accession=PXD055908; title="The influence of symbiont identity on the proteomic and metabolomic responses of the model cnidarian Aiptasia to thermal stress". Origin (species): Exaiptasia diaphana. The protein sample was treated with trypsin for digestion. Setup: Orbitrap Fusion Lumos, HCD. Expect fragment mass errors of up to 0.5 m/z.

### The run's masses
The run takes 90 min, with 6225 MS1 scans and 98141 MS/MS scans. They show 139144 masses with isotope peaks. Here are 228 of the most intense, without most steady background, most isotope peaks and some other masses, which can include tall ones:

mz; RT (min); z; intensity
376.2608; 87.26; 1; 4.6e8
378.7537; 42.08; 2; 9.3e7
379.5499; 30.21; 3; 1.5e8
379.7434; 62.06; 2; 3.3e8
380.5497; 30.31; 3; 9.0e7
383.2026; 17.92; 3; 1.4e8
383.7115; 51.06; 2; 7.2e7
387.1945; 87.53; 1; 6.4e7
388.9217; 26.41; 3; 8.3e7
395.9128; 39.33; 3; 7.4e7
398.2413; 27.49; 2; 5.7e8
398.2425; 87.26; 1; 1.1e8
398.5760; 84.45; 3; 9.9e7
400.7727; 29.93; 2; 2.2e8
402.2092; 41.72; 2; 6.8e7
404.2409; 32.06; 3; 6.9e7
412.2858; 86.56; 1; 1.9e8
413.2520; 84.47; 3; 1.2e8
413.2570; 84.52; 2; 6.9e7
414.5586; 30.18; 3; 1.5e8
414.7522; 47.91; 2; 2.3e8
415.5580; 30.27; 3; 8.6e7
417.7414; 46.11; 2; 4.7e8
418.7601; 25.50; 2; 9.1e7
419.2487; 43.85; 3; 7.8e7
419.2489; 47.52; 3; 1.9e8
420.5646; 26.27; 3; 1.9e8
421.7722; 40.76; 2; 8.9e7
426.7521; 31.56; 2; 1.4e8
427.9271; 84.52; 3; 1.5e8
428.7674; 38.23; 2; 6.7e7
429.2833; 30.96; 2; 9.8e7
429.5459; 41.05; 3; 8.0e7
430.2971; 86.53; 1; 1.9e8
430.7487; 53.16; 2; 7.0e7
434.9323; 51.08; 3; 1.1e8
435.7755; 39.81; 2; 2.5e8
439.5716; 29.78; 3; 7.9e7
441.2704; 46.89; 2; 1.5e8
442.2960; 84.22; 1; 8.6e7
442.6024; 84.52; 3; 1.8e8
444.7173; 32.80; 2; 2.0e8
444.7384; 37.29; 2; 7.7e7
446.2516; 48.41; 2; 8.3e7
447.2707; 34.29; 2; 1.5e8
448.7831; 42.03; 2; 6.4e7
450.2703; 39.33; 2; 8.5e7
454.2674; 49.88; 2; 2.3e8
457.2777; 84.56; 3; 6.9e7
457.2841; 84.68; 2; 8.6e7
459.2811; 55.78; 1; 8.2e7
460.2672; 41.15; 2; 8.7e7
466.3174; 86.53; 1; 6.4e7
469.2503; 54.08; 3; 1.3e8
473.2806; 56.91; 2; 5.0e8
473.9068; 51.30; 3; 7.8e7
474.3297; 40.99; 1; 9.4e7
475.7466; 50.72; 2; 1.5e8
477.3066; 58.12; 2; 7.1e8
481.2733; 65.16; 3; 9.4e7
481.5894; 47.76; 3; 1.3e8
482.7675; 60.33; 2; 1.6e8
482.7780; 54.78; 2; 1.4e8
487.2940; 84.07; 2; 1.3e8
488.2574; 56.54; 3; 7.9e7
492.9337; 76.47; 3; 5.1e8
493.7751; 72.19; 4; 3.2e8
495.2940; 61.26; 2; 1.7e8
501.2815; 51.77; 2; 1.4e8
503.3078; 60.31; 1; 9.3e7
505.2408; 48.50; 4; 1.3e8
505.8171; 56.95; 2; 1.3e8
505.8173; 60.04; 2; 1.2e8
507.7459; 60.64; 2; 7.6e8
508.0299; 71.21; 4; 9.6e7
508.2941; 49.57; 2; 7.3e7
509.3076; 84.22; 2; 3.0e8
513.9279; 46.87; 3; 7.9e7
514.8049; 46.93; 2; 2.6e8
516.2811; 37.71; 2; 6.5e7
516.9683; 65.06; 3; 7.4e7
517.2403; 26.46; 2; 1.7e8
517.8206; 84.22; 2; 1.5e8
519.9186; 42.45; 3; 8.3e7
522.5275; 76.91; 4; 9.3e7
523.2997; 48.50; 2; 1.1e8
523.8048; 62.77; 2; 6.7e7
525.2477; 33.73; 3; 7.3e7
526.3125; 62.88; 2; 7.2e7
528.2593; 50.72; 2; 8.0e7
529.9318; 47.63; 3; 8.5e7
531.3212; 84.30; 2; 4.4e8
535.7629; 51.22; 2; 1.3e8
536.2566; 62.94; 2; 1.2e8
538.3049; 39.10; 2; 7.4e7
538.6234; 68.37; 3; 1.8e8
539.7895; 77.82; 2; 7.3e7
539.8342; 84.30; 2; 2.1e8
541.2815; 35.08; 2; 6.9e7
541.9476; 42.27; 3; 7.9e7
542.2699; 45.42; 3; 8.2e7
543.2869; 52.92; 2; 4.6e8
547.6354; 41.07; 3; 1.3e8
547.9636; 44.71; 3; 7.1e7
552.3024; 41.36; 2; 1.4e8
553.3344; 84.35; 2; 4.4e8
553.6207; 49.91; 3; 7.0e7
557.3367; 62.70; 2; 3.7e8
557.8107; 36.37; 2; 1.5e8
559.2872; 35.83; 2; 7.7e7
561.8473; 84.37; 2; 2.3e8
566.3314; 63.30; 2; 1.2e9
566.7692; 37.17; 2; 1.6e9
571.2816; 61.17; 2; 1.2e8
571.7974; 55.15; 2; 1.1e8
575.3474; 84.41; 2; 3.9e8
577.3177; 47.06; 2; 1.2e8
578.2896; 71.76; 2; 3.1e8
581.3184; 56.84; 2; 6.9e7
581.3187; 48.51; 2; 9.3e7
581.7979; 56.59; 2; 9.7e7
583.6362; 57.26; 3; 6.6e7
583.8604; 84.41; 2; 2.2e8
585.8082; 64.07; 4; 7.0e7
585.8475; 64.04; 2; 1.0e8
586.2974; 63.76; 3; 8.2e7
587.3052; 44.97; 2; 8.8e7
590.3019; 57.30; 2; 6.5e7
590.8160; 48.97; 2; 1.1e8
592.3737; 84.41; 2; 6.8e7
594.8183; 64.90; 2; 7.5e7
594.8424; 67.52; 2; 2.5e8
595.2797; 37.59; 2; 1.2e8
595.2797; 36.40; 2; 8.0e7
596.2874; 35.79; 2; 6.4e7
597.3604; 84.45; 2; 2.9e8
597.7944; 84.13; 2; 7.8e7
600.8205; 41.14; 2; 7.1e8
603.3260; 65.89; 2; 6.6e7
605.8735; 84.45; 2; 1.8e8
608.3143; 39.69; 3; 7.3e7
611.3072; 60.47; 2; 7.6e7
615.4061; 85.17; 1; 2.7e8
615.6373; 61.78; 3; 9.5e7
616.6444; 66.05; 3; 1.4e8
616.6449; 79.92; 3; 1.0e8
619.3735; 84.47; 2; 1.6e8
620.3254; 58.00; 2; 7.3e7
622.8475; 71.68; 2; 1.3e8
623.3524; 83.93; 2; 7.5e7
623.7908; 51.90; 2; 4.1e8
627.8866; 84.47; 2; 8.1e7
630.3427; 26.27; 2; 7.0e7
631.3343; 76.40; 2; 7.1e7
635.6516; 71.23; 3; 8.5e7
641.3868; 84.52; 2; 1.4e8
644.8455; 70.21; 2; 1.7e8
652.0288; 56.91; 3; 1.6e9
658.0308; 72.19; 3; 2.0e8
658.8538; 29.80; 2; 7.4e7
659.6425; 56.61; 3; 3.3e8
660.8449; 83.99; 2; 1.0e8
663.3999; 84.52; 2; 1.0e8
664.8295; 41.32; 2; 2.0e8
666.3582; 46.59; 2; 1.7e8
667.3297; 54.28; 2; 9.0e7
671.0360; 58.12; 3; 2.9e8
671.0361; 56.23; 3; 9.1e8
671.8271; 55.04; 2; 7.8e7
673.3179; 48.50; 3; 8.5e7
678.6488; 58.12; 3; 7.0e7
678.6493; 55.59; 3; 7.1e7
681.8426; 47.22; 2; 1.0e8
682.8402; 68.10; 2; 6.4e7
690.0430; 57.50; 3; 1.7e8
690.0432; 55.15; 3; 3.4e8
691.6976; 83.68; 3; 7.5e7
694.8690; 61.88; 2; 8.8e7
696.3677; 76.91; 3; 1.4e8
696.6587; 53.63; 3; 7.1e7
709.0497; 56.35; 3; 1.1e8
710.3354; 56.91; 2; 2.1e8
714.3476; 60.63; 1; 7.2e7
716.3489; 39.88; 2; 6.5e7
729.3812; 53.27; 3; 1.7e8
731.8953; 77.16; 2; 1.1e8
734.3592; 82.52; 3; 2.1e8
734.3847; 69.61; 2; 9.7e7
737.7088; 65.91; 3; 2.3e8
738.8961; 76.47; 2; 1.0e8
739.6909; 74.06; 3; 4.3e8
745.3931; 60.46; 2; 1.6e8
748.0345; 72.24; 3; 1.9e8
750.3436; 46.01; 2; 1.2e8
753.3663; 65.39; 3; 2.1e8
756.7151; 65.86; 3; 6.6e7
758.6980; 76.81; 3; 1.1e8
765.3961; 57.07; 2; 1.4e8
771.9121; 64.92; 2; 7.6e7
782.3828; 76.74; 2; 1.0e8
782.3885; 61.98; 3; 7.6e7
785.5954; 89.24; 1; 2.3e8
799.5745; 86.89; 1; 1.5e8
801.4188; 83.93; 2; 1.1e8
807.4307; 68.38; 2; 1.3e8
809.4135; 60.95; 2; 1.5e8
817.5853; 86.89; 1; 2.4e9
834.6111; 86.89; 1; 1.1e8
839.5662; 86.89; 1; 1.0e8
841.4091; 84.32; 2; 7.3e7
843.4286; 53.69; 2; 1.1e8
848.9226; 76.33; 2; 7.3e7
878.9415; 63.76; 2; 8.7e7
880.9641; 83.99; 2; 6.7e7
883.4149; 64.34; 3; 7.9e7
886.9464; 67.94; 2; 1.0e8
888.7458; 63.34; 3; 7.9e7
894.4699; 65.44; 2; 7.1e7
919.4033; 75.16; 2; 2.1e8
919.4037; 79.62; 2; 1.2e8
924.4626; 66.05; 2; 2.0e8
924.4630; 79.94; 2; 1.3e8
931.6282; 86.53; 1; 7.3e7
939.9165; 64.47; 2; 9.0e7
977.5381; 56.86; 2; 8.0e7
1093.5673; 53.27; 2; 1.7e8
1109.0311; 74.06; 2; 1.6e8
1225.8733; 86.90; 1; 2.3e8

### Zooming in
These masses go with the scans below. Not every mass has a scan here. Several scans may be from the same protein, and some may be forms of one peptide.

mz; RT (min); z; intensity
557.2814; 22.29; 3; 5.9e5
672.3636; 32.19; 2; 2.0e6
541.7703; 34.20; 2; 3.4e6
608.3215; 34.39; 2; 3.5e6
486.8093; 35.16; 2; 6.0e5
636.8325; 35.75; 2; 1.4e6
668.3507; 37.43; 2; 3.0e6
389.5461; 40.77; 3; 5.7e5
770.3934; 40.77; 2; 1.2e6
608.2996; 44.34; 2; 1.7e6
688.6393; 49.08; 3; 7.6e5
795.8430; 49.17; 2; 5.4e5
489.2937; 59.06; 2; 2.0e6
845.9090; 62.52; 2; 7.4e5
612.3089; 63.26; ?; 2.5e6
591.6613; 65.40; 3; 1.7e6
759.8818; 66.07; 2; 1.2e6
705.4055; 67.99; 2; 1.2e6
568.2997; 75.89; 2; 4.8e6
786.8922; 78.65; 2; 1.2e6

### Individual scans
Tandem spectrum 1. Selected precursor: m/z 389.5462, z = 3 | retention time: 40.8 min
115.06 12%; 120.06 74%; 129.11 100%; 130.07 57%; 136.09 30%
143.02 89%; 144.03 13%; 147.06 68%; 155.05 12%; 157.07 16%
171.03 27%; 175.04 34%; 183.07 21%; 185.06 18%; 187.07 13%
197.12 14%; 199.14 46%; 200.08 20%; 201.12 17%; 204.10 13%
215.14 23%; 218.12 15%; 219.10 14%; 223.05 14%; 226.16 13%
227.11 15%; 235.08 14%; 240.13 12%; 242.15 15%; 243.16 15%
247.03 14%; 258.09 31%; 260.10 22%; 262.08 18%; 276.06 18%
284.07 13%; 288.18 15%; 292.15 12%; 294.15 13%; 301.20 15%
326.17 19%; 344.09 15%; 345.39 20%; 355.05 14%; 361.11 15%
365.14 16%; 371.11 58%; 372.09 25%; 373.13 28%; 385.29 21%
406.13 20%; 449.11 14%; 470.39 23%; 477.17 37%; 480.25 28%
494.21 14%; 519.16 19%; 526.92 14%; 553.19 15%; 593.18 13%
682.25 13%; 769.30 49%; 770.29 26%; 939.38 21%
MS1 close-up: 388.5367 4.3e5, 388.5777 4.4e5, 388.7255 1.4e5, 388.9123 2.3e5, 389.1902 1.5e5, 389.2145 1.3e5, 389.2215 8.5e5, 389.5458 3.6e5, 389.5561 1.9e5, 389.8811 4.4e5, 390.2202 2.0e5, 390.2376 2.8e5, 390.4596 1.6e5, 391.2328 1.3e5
Assignment: KGGYAPIDFAK (0.99)
Identified fragments: 120.06 = Imm-F; 129.11 = y1-H2O; 136.09 = Imm-Y; 147.06 = y1; 215.14 = a3; 218.12 = y2; 226.16 = b3-NH3; 243.16 = b3; 344.09 = b7²⁺; 365.14 = y3; 406.13 = b4; 477.17 = b5; 480.25 = y4; 593.18 = y5

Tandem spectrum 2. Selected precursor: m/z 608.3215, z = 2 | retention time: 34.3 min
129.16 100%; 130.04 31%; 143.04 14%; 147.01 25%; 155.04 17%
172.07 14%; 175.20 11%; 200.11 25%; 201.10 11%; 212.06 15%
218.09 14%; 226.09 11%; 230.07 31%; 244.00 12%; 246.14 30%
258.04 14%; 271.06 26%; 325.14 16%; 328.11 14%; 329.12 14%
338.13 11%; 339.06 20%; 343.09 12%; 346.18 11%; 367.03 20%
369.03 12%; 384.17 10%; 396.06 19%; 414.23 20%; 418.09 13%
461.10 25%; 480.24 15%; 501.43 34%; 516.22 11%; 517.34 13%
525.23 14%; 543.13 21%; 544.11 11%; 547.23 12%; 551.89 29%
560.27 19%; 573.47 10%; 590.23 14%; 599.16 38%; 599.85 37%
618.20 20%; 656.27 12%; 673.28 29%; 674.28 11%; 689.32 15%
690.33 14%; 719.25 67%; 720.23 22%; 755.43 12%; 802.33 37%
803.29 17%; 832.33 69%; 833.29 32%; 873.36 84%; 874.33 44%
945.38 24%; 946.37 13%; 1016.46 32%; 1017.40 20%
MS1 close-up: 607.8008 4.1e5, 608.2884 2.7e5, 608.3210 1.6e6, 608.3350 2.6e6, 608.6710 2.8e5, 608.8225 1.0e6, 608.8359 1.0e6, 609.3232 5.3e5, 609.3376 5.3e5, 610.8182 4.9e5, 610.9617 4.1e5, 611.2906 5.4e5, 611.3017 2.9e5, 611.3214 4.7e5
Assignment: QAAIITAEGDAR (0.99)
Identified fragments: 172.07 = a2; 200.11 = b2; 246.14 = y2; 271.06 = b3; 343.09 = y3-H2O; 384.17 = b4; 418.09 = y4; 480.24 = b5-NH3; 547.23 = y5; 599.16 = precursor-H2O²⁺; 618.20 = y6; 719.25 = y7; 720.23 = y7 13C; 832.33 = y8; 833.29 = y8 13C; 945.38 = y9; 946.37 = y9 13C; 1016.46 = y10; 1017.40 = y10 13C

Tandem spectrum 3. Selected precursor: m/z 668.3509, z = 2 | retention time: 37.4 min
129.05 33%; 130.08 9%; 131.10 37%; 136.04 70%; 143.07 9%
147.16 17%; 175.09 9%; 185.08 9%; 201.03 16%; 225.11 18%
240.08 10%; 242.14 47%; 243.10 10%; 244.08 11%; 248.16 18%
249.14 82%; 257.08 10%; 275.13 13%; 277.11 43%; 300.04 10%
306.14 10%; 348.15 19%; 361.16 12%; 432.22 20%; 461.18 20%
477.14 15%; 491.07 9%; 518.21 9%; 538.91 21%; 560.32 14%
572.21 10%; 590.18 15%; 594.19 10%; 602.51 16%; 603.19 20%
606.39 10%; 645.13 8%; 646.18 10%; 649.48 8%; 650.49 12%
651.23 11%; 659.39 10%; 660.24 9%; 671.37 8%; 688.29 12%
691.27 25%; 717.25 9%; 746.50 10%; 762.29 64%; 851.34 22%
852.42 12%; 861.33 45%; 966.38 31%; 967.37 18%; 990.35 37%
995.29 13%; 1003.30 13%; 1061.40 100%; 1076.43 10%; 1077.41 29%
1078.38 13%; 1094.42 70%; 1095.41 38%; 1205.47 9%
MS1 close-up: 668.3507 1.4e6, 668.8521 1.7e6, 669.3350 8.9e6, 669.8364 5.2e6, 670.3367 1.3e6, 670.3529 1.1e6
Assignment: LQQDYQQALTK (0.99)
Identified fragments: 129.05 = y1-H2O; 136.04 = Imm-Y; 147.16 = y1; 225.11 = b2-NH3; 242.14 = b2; 248.16 = y2; 361.16 = y3; 432.22 = y4; 560.32 = y5; 659.39 = precursor-H2O²⁺; 671.37 = y6-NH3; 688.29 = y6; 851.34 = y7; 852.42 = y7 13C; 966.38 = y8; 967.37 = y8 13C; 1076.43 = y9-H2O; 1077.41 = y9-NH3; 1078.38 = y9-NH3 13C; 1094.42 = y9; 1095.41 = y9 13C; 1205.47 = y10-NH3

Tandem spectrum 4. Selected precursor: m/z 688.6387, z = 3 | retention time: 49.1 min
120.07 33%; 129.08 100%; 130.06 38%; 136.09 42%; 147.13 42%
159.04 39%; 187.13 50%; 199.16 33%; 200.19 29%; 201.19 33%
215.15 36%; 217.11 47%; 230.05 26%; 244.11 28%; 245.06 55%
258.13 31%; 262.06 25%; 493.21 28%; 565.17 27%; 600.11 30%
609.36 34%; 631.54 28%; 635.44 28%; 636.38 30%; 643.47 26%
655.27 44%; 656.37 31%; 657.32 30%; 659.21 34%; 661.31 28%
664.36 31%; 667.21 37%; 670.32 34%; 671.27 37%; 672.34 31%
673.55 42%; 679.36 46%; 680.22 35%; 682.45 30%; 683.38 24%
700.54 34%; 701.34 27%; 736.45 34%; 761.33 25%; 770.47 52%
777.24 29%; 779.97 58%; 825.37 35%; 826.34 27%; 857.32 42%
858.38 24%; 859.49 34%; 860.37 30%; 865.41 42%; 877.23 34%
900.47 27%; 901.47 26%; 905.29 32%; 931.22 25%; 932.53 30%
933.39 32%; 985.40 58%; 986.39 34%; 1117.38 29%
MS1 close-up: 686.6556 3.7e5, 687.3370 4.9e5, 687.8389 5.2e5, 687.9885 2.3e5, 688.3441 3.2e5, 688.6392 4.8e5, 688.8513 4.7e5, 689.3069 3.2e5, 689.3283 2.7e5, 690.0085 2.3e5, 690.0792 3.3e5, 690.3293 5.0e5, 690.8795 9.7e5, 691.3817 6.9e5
Assignment: DETC[+57.0215]SAGGSTIC[+57.0215]GIHELEK (0.99)
Identified fragments: 129.08 = y1-H2O; 147.13 = y1; 217.11 = a2; 245.06 = b2; 493.21 = y8²⁺; 565.17 = a5; 600.11 = y10²⁺; 655.27 = y5; 736.45 = y14²⁺; 779.97 = y15²⁺; 825.37 = y7; 985.40 = y8; 986.39 = y8 13C

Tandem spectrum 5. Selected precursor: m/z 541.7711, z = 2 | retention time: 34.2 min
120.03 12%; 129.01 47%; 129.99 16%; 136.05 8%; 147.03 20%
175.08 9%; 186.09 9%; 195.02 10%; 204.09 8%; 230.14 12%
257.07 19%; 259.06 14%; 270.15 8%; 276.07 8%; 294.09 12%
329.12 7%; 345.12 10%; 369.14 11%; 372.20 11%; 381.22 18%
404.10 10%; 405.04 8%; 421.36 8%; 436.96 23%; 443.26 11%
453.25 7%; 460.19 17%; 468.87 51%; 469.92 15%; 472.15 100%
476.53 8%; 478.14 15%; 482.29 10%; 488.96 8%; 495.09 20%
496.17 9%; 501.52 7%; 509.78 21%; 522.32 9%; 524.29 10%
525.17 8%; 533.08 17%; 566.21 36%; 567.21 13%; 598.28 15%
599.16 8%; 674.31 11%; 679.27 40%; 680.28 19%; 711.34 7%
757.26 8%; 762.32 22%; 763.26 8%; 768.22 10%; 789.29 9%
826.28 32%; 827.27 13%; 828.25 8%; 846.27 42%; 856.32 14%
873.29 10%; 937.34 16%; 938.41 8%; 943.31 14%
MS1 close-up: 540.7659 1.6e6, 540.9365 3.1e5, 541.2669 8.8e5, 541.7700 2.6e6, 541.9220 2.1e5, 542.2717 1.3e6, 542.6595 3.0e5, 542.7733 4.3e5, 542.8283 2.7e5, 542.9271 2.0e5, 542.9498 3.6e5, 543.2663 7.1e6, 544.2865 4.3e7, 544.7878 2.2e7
Assignment: GAQM[+15.9949]LANSFK (0.99)
Identified fragments: 120.03 = Imm-F; 129.01 = b2; 147.03 = y1; 257.07 = b3; 276.07 = y2-H2O; 294.09 = y2; 381.22 = y3; 404.10 = b4; 478.14 = y4-NH3 or y8²⁺; 495.09 = y4; 496.17 = y4 13C; 566.21 = y5; 567.21 = y5 13C; 679.27 = y6; 680.28 = y6 13C; 789.29 = b8; 826.28 = y7; 827.27 = y7 13C; 937.34 = y8-NH3; 938.41 = y8-NH3 13C

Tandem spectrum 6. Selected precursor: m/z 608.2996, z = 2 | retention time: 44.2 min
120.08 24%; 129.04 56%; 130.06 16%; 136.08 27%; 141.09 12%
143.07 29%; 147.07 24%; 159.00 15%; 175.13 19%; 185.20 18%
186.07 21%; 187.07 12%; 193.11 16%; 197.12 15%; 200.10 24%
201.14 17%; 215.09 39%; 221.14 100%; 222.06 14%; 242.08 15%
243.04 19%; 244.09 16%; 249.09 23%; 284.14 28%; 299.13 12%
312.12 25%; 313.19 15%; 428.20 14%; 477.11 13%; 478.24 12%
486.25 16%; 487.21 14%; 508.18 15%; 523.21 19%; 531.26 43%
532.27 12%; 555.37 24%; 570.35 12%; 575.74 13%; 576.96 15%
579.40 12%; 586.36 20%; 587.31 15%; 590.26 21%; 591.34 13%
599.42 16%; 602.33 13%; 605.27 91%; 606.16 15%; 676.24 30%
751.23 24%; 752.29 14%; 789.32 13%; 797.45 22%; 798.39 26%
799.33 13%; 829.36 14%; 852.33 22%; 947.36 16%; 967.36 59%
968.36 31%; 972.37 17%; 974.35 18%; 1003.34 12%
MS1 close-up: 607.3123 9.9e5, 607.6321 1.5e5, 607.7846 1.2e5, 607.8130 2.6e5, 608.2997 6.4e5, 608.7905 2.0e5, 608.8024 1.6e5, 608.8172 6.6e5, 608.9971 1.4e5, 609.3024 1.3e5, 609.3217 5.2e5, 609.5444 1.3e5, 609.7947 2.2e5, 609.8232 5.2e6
Assignment: TFDTGYPSVTK (0.99)
Identified fragments: 120.08 = Imm-F; 129.04 = y1-H2O; 136.08 = Imm-Y; 147.07 = y1; 221.14 = a2; 249.09 = b2; 531.26 = y5; 532.27 = y5 13C; 599.42 = precursor-H2O²⁺; 751.23 = y7; 752.29 = y7 13C; 852.33 = y8; 967.36 = y9

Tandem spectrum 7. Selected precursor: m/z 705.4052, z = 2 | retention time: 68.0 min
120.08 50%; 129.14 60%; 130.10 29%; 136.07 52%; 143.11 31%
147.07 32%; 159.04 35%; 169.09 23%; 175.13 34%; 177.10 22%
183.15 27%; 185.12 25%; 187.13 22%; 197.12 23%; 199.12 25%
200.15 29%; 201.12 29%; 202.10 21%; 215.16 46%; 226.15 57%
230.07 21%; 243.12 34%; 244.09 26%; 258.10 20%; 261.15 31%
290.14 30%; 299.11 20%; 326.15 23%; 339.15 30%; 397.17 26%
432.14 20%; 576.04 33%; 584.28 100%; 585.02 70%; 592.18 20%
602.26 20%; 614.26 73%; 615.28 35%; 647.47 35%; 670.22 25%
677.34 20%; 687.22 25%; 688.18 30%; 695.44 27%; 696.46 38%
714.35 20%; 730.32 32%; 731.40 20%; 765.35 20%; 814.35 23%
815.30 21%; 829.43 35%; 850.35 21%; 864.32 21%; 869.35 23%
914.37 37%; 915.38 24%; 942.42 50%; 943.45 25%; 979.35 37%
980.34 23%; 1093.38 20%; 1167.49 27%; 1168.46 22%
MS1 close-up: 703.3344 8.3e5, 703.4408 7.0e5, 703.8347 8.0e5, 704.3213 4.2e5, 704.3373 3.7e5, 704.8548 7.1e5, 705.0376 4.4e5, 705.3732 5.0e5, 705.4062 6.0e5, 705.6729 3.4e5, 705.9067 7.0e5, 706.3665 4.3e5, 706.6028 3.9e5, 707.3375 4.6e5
Assignment: LEPQLVQELVNK (0.99)
Identified fragments: 129.14 = y1-H2O; 147.07 = y1; 215.16 = a2; 243.12 = b2; 261.15 = y2; 584.28 = y10²⁺ or y5-H2O; 602.26 = y5; 696.46 = precursor-H2O²⁺; 730.32 = y6; 829.43 = y7; 942.42 = y8; 943.45 = y8 13C; 1167.49 = y10; 1168.46 = y10 13C

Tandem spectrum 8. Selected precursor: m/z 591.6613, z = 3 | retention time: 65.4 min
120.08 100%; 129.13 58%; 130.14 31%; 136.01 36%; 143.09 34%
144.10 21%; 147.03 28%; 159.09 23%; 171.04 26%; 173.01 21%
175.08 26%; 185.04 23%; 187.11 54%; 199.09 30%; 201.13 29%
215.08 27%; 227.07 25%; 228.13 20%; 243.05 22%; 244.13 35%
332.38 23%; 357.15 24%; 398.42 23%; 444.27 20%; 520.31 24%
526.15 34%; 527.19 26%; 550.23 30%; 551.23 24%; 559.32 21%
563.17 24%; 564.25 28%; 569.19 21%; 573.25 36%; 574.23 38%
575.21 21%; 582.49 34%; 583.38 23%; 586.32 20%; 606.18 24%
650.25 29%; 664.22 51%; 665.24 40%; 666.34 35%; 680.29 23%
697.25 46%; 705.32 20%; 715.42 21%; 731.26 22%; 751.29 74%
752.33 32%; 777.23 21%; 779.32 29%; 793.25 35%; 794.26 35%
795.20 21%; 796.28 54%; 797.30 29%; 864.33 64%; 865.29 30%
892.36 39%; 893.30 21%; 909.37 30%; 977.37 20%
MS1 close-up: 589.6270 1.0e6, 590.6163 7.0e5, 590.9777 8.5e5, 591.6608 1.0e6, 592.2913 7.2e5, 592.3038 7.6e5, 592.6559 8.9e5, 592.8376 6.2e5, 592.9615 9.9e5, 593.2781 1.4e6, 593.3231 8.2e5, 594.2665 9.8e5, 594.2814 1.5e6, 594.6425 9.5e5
Assignment: DLKPENVLLTSTDSIK (0.98)
Identified fragments: 147.03 = y1; 243.05 = y2-NH3; 357.15 = b3; 563.17 = y5; 650.25 = y6; 697.25 = b6; 751.29 = y7; 752.33 = y7 13C; 779.32 = b7-NH3; 796.28 = b7; 797.30 = b7 13C; 864.33 = y8; 865.29 = y8 13C; 909.37 = b8; 977.37 = y9

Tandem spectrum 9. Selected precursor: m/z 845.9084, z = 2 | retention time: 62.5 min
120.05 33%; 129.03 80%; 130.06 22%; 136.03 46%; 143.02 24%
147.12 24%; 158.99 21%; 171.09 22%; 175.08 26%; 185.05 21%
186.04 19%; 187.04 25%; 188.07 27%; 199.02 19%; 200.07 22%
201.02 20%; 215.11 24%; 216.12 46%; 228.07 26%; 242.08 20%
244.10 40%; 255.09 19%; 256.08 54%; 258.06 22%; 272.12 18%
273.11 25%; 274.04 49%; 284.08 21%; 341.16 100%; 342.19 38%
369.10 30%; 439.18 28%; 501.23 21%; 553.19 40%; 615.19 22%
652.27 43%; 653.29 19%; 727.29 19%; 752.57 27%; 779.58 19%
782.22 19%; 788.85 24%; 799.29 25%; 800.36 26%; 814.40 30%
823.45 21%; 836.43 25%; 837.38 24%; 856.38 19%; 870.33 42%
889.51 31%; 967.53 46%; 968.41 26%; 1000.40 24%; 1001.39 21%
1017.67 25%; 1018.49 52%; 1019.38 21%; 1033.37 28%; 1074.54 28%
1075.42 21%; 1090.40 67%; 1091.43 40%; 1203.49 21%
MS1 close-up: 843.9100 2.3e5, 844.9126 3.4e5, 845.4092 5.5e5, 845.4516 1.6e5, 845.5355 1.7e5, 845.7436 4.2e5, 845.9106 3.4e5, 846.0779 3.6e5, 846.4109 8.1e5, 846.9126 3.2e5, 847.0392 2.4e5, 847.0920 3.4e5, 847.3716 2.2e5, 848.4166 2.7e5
Assignment: NTGQSLGYAFVNYEK (0.99)
Identified fragments: 120.05 = Imm-F; 129.03 = y1-H2O; 136.03 = Imm-Y; 147.12 = y1; 188.07 = a2; 199.02 = b2-NH3; 216.12 = b2; 255.09 = b3-H2O; 256.08 = b3-NH3; 258.06 = y2-H2O; 273.11 = b3; 439.18 = y3; 553.19 = y4; 652.27 = y5; 653.29 = y5 13C; 782.22 = y6-NH3; 788.85 = y14²⁺; 799.29 = y6; 870.33 = y7; 1033.37 = y8; 1090.40 = y9; 1091.43 = y9 13C; 1203.49 = y10

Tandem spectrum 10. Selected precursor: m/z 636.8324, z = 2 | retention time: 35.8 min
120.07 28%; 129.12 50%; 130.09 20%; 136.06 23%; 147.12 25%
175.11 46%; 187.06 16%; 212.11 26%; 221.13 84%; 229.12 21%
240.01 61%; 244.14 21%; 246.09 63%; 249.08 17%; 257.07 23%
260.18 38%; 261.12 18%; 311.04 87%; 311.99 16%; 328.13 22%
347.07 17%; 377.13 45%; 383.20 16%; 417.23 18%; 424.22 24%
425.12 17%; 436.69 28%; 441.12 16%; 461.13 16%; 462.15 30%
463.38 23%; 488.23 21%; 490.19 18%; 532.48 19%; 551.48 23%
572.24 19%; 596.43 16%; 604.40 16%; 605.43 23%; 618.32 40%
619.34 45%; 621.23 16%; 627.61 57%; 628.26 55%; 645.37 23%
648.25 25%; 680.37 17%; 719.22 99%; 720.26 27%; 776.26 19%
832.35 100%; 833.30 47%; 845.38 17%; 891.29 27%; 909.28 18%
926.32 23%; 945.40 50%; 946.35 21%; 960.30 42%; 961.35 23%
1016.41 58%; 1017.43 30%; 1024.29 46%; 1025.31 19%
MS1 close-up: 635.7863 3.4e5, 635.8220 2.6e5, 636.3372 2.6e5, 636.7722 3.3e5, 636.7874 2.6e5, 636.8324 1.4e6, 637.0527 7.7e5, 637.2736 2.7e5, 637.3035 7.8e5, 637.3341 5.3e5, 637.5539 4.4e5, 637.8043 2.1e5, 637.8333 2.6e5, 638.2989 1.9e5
Assignment: [+57.0215]-QAAIITAEGDAR (0.45)
Identified fragments: 175.11 = y1; 229.12 = a2 or y2-NH3; 240.01 = b2-NH3; 246.09 = y2; 257.07 = b2; 311.04 = b3-NH3; 328.13 = b3; 424.22 = b4-NH3; 441.12 = b4; 618.32 = y6; 627.61 = precursor-H2O²⁺; 719.22 = y7; 720.26 = y7 13C; 832.35 = y8; 833.30 = y8 13C; 945.40 = y9; 946.35 = y9 13C; 1016.41 = y10; 1017.43 = y10 13C

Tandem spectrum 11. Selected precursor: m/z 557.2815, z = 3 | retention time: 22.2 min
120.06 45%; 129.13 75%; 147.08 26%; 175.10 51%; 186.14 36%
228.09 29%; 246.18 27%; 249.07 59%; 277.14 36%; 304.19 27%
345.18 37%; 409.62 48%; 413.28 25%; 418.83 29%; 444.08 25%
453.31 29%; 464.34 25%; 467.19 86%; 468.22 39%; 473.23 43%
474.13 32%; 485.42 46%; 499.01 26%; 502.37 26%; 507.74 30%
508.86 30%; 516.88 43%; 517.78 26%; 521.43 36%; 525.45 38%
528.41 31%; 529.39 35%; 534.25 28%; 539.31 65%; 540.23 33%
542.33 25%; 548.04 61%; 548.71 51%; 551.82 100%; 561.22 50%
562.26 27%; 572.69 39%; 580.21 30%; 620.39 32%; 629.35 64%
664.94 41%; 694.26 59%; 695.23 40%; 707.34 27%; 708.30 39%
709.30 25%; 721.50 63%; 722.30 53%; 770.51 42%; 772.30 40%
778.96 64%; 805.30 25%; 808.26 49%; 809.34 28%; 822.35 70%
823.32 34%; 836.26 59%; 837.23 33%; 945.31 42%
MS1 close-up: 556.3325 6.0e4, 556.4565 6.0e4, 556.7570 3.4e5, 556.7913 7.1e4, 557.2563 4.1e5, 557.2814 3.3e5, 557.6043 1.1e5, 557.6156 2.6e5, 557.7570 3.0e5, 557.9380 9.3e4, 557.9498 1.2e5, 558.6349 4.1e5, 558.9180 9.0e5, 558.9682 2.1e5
Assignment: INNALAQHSTSETQR (0.99)
Identified fragments: 175.10 = y1; 228.09 = b2; 413.28 = b4; 464.34 = y8-H2O²⁺; 473.23 = y8²⁺; 572.69 = y10²⁺; 580.21 = b6-NH3; 620.39 = y5; 629.35 = y11²⁺; 664.94 = y12²⁺; 707.34 = b7-H2O; 721.50 = y6 or y13²⁺; 778.96 = y14²⁺; 808.26 = y7; 809.34 = y7 13C; 945.31 = y8

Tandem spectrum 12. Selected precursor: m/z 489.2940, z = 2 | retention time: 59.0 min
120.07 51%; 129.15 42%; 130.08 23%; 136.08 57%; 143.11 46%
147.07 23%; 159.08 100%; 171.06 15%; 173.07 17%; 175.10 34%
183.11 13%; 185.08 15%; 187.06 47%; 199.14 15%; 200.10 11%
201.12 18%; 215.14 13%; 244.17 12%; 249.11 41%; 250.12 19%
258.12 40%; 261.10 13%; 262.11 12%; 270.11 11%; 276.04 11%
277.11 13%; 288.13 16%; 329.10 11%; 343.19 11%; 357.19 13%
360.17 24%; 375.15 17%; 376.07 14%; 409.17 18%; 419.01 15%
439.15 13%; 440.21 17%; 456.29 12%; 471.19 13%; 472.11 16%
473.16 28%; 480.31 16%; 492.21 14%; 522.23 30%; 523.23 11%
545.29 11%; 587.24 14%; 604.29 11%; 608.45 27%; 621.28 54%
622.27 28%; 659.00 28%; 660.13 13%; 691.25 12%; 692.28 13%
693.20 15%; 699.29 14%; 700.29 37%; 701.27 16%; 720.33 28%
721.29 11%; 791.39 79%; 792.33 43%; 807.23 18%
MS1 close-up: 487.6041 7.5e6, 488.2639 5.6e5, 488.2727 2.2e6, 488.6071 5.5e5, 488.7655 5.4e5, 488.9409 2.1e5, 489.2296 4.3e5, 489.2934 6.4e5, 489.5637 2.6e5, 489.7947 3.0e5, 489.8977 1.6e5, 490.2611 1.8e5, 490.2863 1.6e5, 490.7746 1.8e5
Assignment: SVAVVLFSR (0.99)
Identified fragments: 120.07 = Imm-F; 159.08 = a2; 175.10 = y1; 187.06 = b2; 258.12 = b3; 262.11 = y2; 357.19 = b4; 409.17 = y3; 456.29 = b5; 480.31 = precursor-H2O²⁺; 522.23 = y4; 523.23 = y4 13C; 604.29 = y5-NH3; 621.28 = y5; 622.27 = y5 13C; 720.33 = y6; 721.29 = y6 13C; 791.39 = y7; 792.33 = y7 13C

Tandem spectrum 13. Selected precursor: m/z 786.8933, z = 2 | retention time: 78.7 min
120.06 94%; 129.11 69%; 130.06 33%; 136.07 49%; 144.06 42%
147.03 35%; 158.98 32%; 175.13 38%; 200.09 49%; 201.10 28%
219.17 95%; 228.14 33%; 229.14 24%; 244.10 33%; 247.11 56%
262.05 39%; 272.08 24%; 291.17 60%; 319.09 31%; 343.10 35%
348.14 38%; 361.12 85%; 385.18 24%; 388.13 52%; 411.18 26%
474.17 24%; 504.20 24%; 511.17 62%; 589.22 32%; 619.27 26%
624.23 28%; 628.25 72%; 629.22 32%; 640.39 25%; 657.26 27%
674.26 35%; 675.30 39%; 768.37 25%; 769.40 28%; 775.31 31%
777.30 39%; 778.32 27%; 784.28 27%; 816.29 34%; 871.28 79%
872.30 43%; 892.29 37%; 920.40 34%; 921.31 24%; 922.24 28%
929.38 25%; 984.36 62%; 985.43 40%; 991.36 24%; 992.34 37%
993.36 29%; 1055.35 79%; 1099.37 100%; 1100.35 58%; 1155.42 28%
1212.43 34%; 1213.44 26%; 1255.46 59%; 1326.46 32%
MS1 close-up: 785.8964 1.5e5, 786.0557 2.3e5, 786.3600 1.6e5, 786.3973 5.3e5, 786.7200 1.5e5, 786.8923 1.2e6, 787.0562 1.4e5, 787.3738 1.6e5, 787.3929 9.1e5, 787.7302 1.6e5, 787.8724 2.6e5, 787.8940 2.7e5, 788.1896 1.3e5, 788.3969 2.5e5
Assignment: VFNLDLSC[+57.0215]IYSNK (0.99)
Identified fragments: 120.06 = Imm-F; 129.11 = y1-H2O; 136.07 = Imm-Y; 147.03 = y1; 219.17 = a2; 247.11 = b2; 343.10 = b3-H2O; 348.14 = y3; 361.12 = b3; 474.17 = b4; 511.17 = y4; 589.22 = b5; 624.23 = y5; 784.28 = y6; 871.28 = y7; 872.30 = y7 13C; 984.36 = y8; 985.43 = y8 13C; 1099.37 = y9; 1100.35 = y9 13C; 1212.43 = y10; 1213.44 = y10 13C; 1326.46 = y11

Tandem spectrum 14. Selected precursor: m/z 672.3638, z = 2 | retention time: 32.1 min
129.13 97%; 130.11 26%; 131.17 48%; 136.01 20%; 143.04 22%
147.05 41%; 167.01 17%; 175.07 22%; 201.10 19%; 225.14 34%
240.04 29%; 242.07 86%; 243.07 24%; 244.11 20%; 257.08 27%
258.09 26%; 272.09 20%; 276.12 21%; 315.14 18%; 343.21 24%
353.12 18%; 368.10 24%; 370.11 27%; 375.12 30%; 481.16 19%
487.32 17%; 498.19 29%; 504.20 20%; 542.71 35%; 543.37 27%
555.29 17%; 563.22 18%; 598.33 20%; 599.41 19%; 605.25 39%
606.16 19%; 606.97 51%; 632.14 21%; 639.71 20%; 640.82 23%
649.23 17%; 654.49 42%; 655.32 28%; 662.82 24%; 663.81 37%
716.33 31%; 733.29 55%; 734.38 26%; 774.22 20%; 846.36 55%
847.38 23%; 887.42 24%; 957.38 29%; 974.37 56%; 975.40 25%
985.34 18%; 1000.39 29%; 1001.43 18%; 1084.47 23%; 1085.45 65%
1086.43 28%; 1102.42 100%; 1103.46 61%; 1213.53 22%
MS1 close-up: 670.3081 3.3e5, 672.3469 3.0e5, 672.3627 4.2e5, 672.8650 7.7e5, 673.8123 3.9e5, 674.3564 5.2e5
Assignment: IQQQIQTEVEK (0.99)
Identified fragments: 147.05 = y1; 242.07 = b2; 276.12 = y2; 353.12 = b3-NH3; 370.11 = b3; 375.12 = y3; 481.16 = b4-NH3; 498.19 = b4; 504.20 = y4; 605.25 = y5; 606.16 = y5 13C; 733.29 = y6; 734.38 = y6 13C; 846.36 = y7; 847.38 = y7 13C; 957.38 = y8-NH3; 974.37 = y8; 975.40 = y8 13C; 1084.47 = y9-H2O; 1085.45 = y9-NH3; 1086.43 = y9-NH3 13C; 1102.42 = y9; 1103.46 = y9 13C; 1213.53 = y10-NH3

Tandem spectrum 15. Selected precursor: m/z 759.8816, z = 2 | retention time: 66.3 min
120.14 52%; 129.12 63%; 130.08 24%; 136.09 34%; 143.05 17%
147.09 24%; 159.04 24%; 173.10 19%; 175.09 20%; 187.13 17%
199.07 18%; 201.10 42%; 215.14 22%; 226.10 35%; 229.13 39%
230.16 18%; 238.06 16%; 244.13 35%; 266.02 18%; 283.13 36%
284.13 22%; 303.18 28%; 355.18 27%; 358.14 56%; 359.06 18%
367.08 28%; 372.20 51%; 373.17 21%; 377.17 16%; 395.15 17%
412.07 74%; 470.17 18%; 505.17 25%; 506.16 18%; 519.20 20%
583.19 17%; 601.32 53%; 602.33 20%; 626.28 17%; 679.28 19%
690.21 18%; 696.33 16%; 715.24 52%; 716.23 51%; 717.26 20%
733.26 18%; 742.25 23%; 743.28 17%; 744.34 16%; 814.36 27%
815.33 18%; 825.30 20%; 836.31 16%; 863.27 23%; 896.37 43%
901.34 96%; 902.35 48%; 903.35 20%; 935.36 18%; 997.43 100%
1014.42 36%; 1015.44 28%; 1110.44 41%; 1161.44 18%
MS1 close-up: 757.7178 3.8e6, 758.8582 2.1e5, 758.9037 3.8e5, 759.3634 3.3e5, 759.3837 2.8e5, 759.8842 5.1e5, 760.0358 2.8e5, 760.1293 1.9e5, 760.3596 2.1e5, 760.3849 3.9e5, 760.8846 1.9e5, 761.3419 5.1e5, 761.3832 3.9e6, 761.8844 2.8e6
Assignment: DLEFISVNPSNQR (0.99)
Identified fragments: 120.14 = Imm-F; 175.09 = y1; 201.10 = a2; 229.13 = b2; 303.18 = y2; 358.14 = b3; 359.06 = b3 13C; 505.17 = b4; 583.19 = y5-H2O; 601.32 = y5; 602.33 = y5 13C; 715.24 = y6; 814.36 = y7; 815.33 = y7 13C; 901.34 = y8; 902.35 = y8 13C; 997.43 = b9-H2O or y9-NH3; 1014.42 = y9; 1161.44 = y10

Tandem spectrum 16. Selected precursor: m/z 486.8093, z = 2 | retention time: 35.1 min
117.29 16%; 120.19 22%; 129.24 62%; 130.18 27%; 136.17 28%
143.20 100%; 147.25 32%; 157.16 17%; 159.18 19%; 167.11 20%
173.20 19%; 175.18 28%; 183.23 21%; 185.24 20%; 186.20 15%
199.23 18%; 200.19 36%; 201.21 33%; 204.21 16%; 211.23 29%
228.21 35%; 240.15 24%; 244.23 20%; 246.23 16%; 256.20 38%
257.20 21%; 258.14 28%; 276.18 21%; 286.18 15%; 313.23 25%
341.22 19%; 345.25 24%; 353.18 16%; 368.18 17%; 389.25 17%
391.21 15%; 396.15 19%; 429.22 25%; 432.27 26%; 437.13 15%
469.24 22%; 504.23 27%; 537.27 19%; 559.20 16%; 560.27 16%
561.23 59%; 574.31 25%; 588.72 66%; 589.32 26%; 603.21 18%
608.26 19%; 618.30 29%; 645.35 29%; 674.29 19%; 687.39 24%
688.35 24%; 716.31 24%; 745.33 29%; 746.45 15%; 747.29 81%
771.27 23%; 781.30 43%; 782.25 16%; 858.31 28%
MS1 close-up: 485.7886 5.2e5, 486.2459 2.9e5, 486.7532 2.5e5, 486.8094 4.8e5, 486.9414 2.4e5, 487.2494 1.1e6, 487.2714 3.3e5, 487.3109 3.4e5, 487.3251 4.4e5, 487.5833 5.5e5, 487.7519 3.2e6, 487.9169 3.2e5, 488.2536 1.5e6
Assignment: KVIKIDEK (0.75)
Identified fragments: 129.24 = y1-H2O; 147.25 = y1; 200.19 = a2; 211.23 = b2-NH3; 228.21 = b2; 258.14 = y2-H2O; 276.18 = y2; 313.23 = a3; 341.22 = b3; 391.21 = y3; 469.24 = b4; 504.23 = y4; 745.33 = y6; 746.45 = y6 13C

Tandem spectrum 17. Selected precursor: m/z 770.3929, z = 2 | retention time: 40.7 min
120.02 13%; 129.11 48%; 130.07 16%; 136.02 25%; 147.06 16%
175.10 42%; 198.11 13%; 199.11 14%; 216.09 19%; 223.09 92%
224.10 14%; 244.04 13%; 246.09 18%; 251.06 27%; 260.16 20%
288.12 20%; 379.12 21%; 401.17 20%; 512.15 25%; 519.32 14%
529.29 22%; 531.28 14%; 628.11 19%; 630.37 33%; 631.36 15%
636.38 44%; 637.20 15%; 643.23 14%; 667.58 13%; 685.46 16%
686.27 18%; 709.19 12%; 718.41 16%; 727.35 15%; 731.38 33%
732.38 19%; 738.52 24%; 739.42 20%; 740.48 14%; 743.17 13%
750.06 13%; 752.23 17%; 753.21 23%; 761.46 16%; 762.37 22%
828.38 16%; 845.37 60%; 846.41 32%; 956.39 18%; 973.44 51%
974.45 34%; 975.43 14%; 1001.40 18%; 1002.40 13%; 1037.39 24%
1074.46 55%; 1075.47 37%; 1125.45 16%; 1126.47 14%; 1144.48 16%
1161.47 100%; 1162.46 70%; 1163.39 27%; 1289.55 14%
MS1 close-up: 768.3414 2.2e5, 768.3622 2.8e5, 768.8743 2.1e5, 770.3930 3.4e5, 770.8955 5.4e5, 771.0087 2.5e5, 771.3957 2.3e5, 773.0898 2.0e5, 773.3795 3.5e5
Assignment: SYQSTQNTTQLLR (0.99)
Identified fragments: 136.02 = Imm-Y; 175.10 = y1; 223.09 = a2; 251.06 = b2; 288.12 = y2; 379.12 = b3; 401.17 = y3; 529.29 = y4; 630.37 = y5; 631.36 = y5 13C; 731.38 = y6; 732.38 = y6 13C; 761.46 = precursor-H2O²⁺; 828.38 = y7-NH3; 845.37 = y7; 846.41 = y7 13C; 973.44 = y8; 974.45 = y8 13C; 1074.46 = y9; 1075.47 = y9 13C; 1161.47 = y10; 1162.46 = y10 13C; 1289.55 = y11

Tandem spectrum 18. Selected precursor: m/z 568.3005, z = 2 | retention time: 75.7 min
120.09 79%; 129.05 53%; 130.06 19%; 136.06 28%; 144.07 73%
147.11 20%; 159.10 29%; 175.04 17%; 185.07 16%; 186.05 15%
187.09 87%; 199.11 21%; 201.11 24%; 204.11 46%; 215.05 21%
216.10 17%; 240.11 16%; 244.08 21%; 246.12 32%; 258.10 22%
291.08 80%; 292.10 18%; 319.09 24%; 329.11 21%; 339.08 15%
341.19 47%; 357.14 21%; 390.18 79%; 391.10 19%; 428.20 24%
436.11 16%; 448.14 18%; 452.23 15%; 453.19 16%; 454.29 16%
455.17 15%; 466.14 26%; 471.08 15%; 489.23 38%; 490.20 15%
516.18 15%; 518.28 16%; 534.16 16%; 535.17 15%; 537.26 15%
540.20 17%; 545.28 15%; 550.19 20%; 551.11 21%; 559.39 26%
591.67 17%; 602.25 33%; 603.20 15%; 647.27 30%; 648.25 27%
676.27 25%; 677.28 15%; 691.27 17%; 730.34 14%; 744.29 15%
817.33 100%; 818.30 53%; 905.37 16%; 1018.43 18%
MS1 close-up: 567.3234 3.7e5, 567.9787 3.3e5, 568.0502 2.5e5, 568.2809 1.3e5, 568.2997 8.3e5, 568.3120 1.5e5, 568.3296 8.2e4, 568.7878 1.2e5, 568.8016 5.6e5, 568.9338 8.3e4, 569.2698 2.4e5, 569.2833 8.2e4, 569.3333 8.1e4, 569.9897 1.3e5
Assignment: unassigned

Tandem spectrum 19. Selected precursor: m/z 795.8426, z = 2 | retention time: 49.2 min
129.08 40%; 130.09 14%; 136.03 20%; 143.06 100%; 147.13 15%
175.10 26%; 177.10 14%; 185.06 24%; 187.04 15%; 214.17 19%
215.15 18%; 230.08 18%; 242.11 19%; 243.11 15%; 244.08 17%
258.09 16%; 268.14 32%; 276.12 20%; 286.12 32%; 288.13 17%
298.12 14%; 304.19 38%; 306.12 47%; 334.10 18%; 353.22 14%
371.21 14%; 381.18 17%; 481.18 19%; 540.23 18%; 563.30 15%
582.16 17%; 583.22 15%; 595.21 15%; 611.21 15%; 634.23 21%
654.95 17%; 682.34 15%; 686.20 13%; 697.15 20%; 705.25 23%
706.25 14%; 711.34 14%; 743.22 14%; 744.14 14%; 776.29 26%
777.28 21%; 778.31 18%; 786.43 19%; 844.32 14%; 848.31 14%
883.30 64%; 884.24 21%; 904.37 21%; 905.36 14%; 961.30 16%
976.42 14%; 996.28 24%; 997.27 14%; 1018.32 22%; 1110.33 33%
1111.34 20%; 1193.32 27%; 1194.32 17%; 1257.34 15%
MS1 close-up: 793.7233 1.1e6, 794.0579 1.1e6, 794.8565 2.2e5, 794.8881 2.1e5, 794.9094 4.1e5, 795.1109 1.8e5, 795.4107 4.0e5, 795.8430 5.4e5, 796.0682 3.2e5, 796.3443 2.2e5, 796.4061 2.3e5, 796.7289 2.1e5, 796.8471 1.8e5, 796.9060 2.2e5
Assignment: [+57.0215]-IYM[+15.9949]NLGEDYDER (0.70)
Identified fragments: 136.03 = Imm-Y; 143.06 = a1; 175.10 = y1; 286.12 = y2-H2O; 304.19 = y2; 306.12 = a2; 334.10 = b2; 481.18 = b3; 582.16 = y4; 595.21 = b4; 697.15 = y5; 883.30 = y7; 884.24 = y7 13C; 996.28 = y8; 997.27 = y8 13C; 1110.33 = y9; 1111.34 = y9 13C; 1257.34 = y10

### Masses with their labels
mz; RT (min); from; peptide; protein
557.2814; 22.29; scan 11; INNALAQHSTSETQR; Enhancer of mRNA-decapping protein 4 (A0A913YNN4)
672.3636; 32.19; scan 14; IQQQIQTEVEK; Prefoldin subunit 6 (A0A913XLJ7)
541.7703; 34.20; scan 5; GAQM[+15.9949]LANSFK; Prohibitin (A0A913WU13)
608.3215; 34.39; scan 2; QAAIITAEGDAR; Prohibitin (A0A913WU13)
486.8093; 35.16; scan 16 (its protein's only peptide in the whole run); KVIKIDEK (uncertain); Uncharacterized protein (A0A913YUD1), if the peptide is right (rests on one peptide)
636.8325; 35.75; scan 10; [+57.0215]-QAAIITAEGDAR (only a guess); Prohibitin (A0A913WU13), if the peptide is right
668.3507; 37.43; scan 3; LQQDYQQALTK; Prefoldin subunit 6 (A0A913XLJ7)
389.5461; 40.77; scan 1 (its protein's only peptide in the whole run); KGGYAPIDFAK; NADH dehydrogenase [ubiquinone] 1 alpha subcomplex subunit 13 (A0A913X3U9) (rests on one peptide)
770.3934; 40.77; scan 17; SYQSTQNTTQLLR; Enhancer of mRNA-decapping protein 4 (A0A913YNN4)
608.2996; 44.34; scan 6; TFDTGYPSVTK; Alpha-galactosidase (A0A913XI53)
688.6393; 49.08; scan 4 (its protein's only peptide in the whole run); DETC[+57.0215]SAGGSTIC[+57.0215]GIHELEK; Pyrroline-5-carboxylate reductase (A0A913X7R9) (rests on one peptide)
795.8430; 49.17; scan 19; [+57.0215]-IYM[+15.9949]NLGEDYDER (uncertain); Prohibitin (A0A913WU13), if the peptide is right
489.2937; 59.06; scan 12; SVAVVLFSR; Alpha-galactosidase (A0A913XI53)
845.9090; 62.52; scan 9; NTGQSLGYAFVNYEK; RRM domain-containing protein (A0A913YBC9)
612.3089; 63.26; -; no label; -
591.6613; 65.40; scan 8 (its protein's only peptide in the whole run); DLKPENVLLTSTDSIK; Protein kinase domain-containing protein (A0A913WPQ1) (rests on one peptide)
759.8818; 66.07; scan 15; DLEFISVNPSNQR; Endoglycoceramidase (A0A913WRB6)
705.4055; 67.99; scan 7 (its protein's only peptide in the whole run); LEPQLVQELVNK; EF-hand domain-containing protein (A0A913Y062) (rests on one peptide)
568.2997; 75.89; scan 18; no label; -
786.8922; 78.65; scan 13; VFNLDLSC[+57.0215]IYSNK; Peptidylglycine monooxygenase (A0A913Y6X2)

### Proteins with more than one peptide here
- Scans 2 and 5: 2 peptides of Prohibitin (A0A913WU13). These scans cover residues 208-229 of its 274 residues. Scans 10 and 19 may belong here too.
- Scans 3 and 14: 2 peptides of Prefoldin subunit 6 (A0A913XLJ7). These scans cover residues 8-18 and 114-124 of its 129 residues.
- Scans 6 and 12: 2 peptides of Alpha-galactosidase (A0A913XI53). These scans cover residues 171-181 and 341-349 of its 876 residues.
- Scans 11 and 17: 2 peptides of Enhancer of mRNA-decapping protein 4 (A0A913YNN4). These scans cover residues 924-936 and 946-960 of its 1372 residues.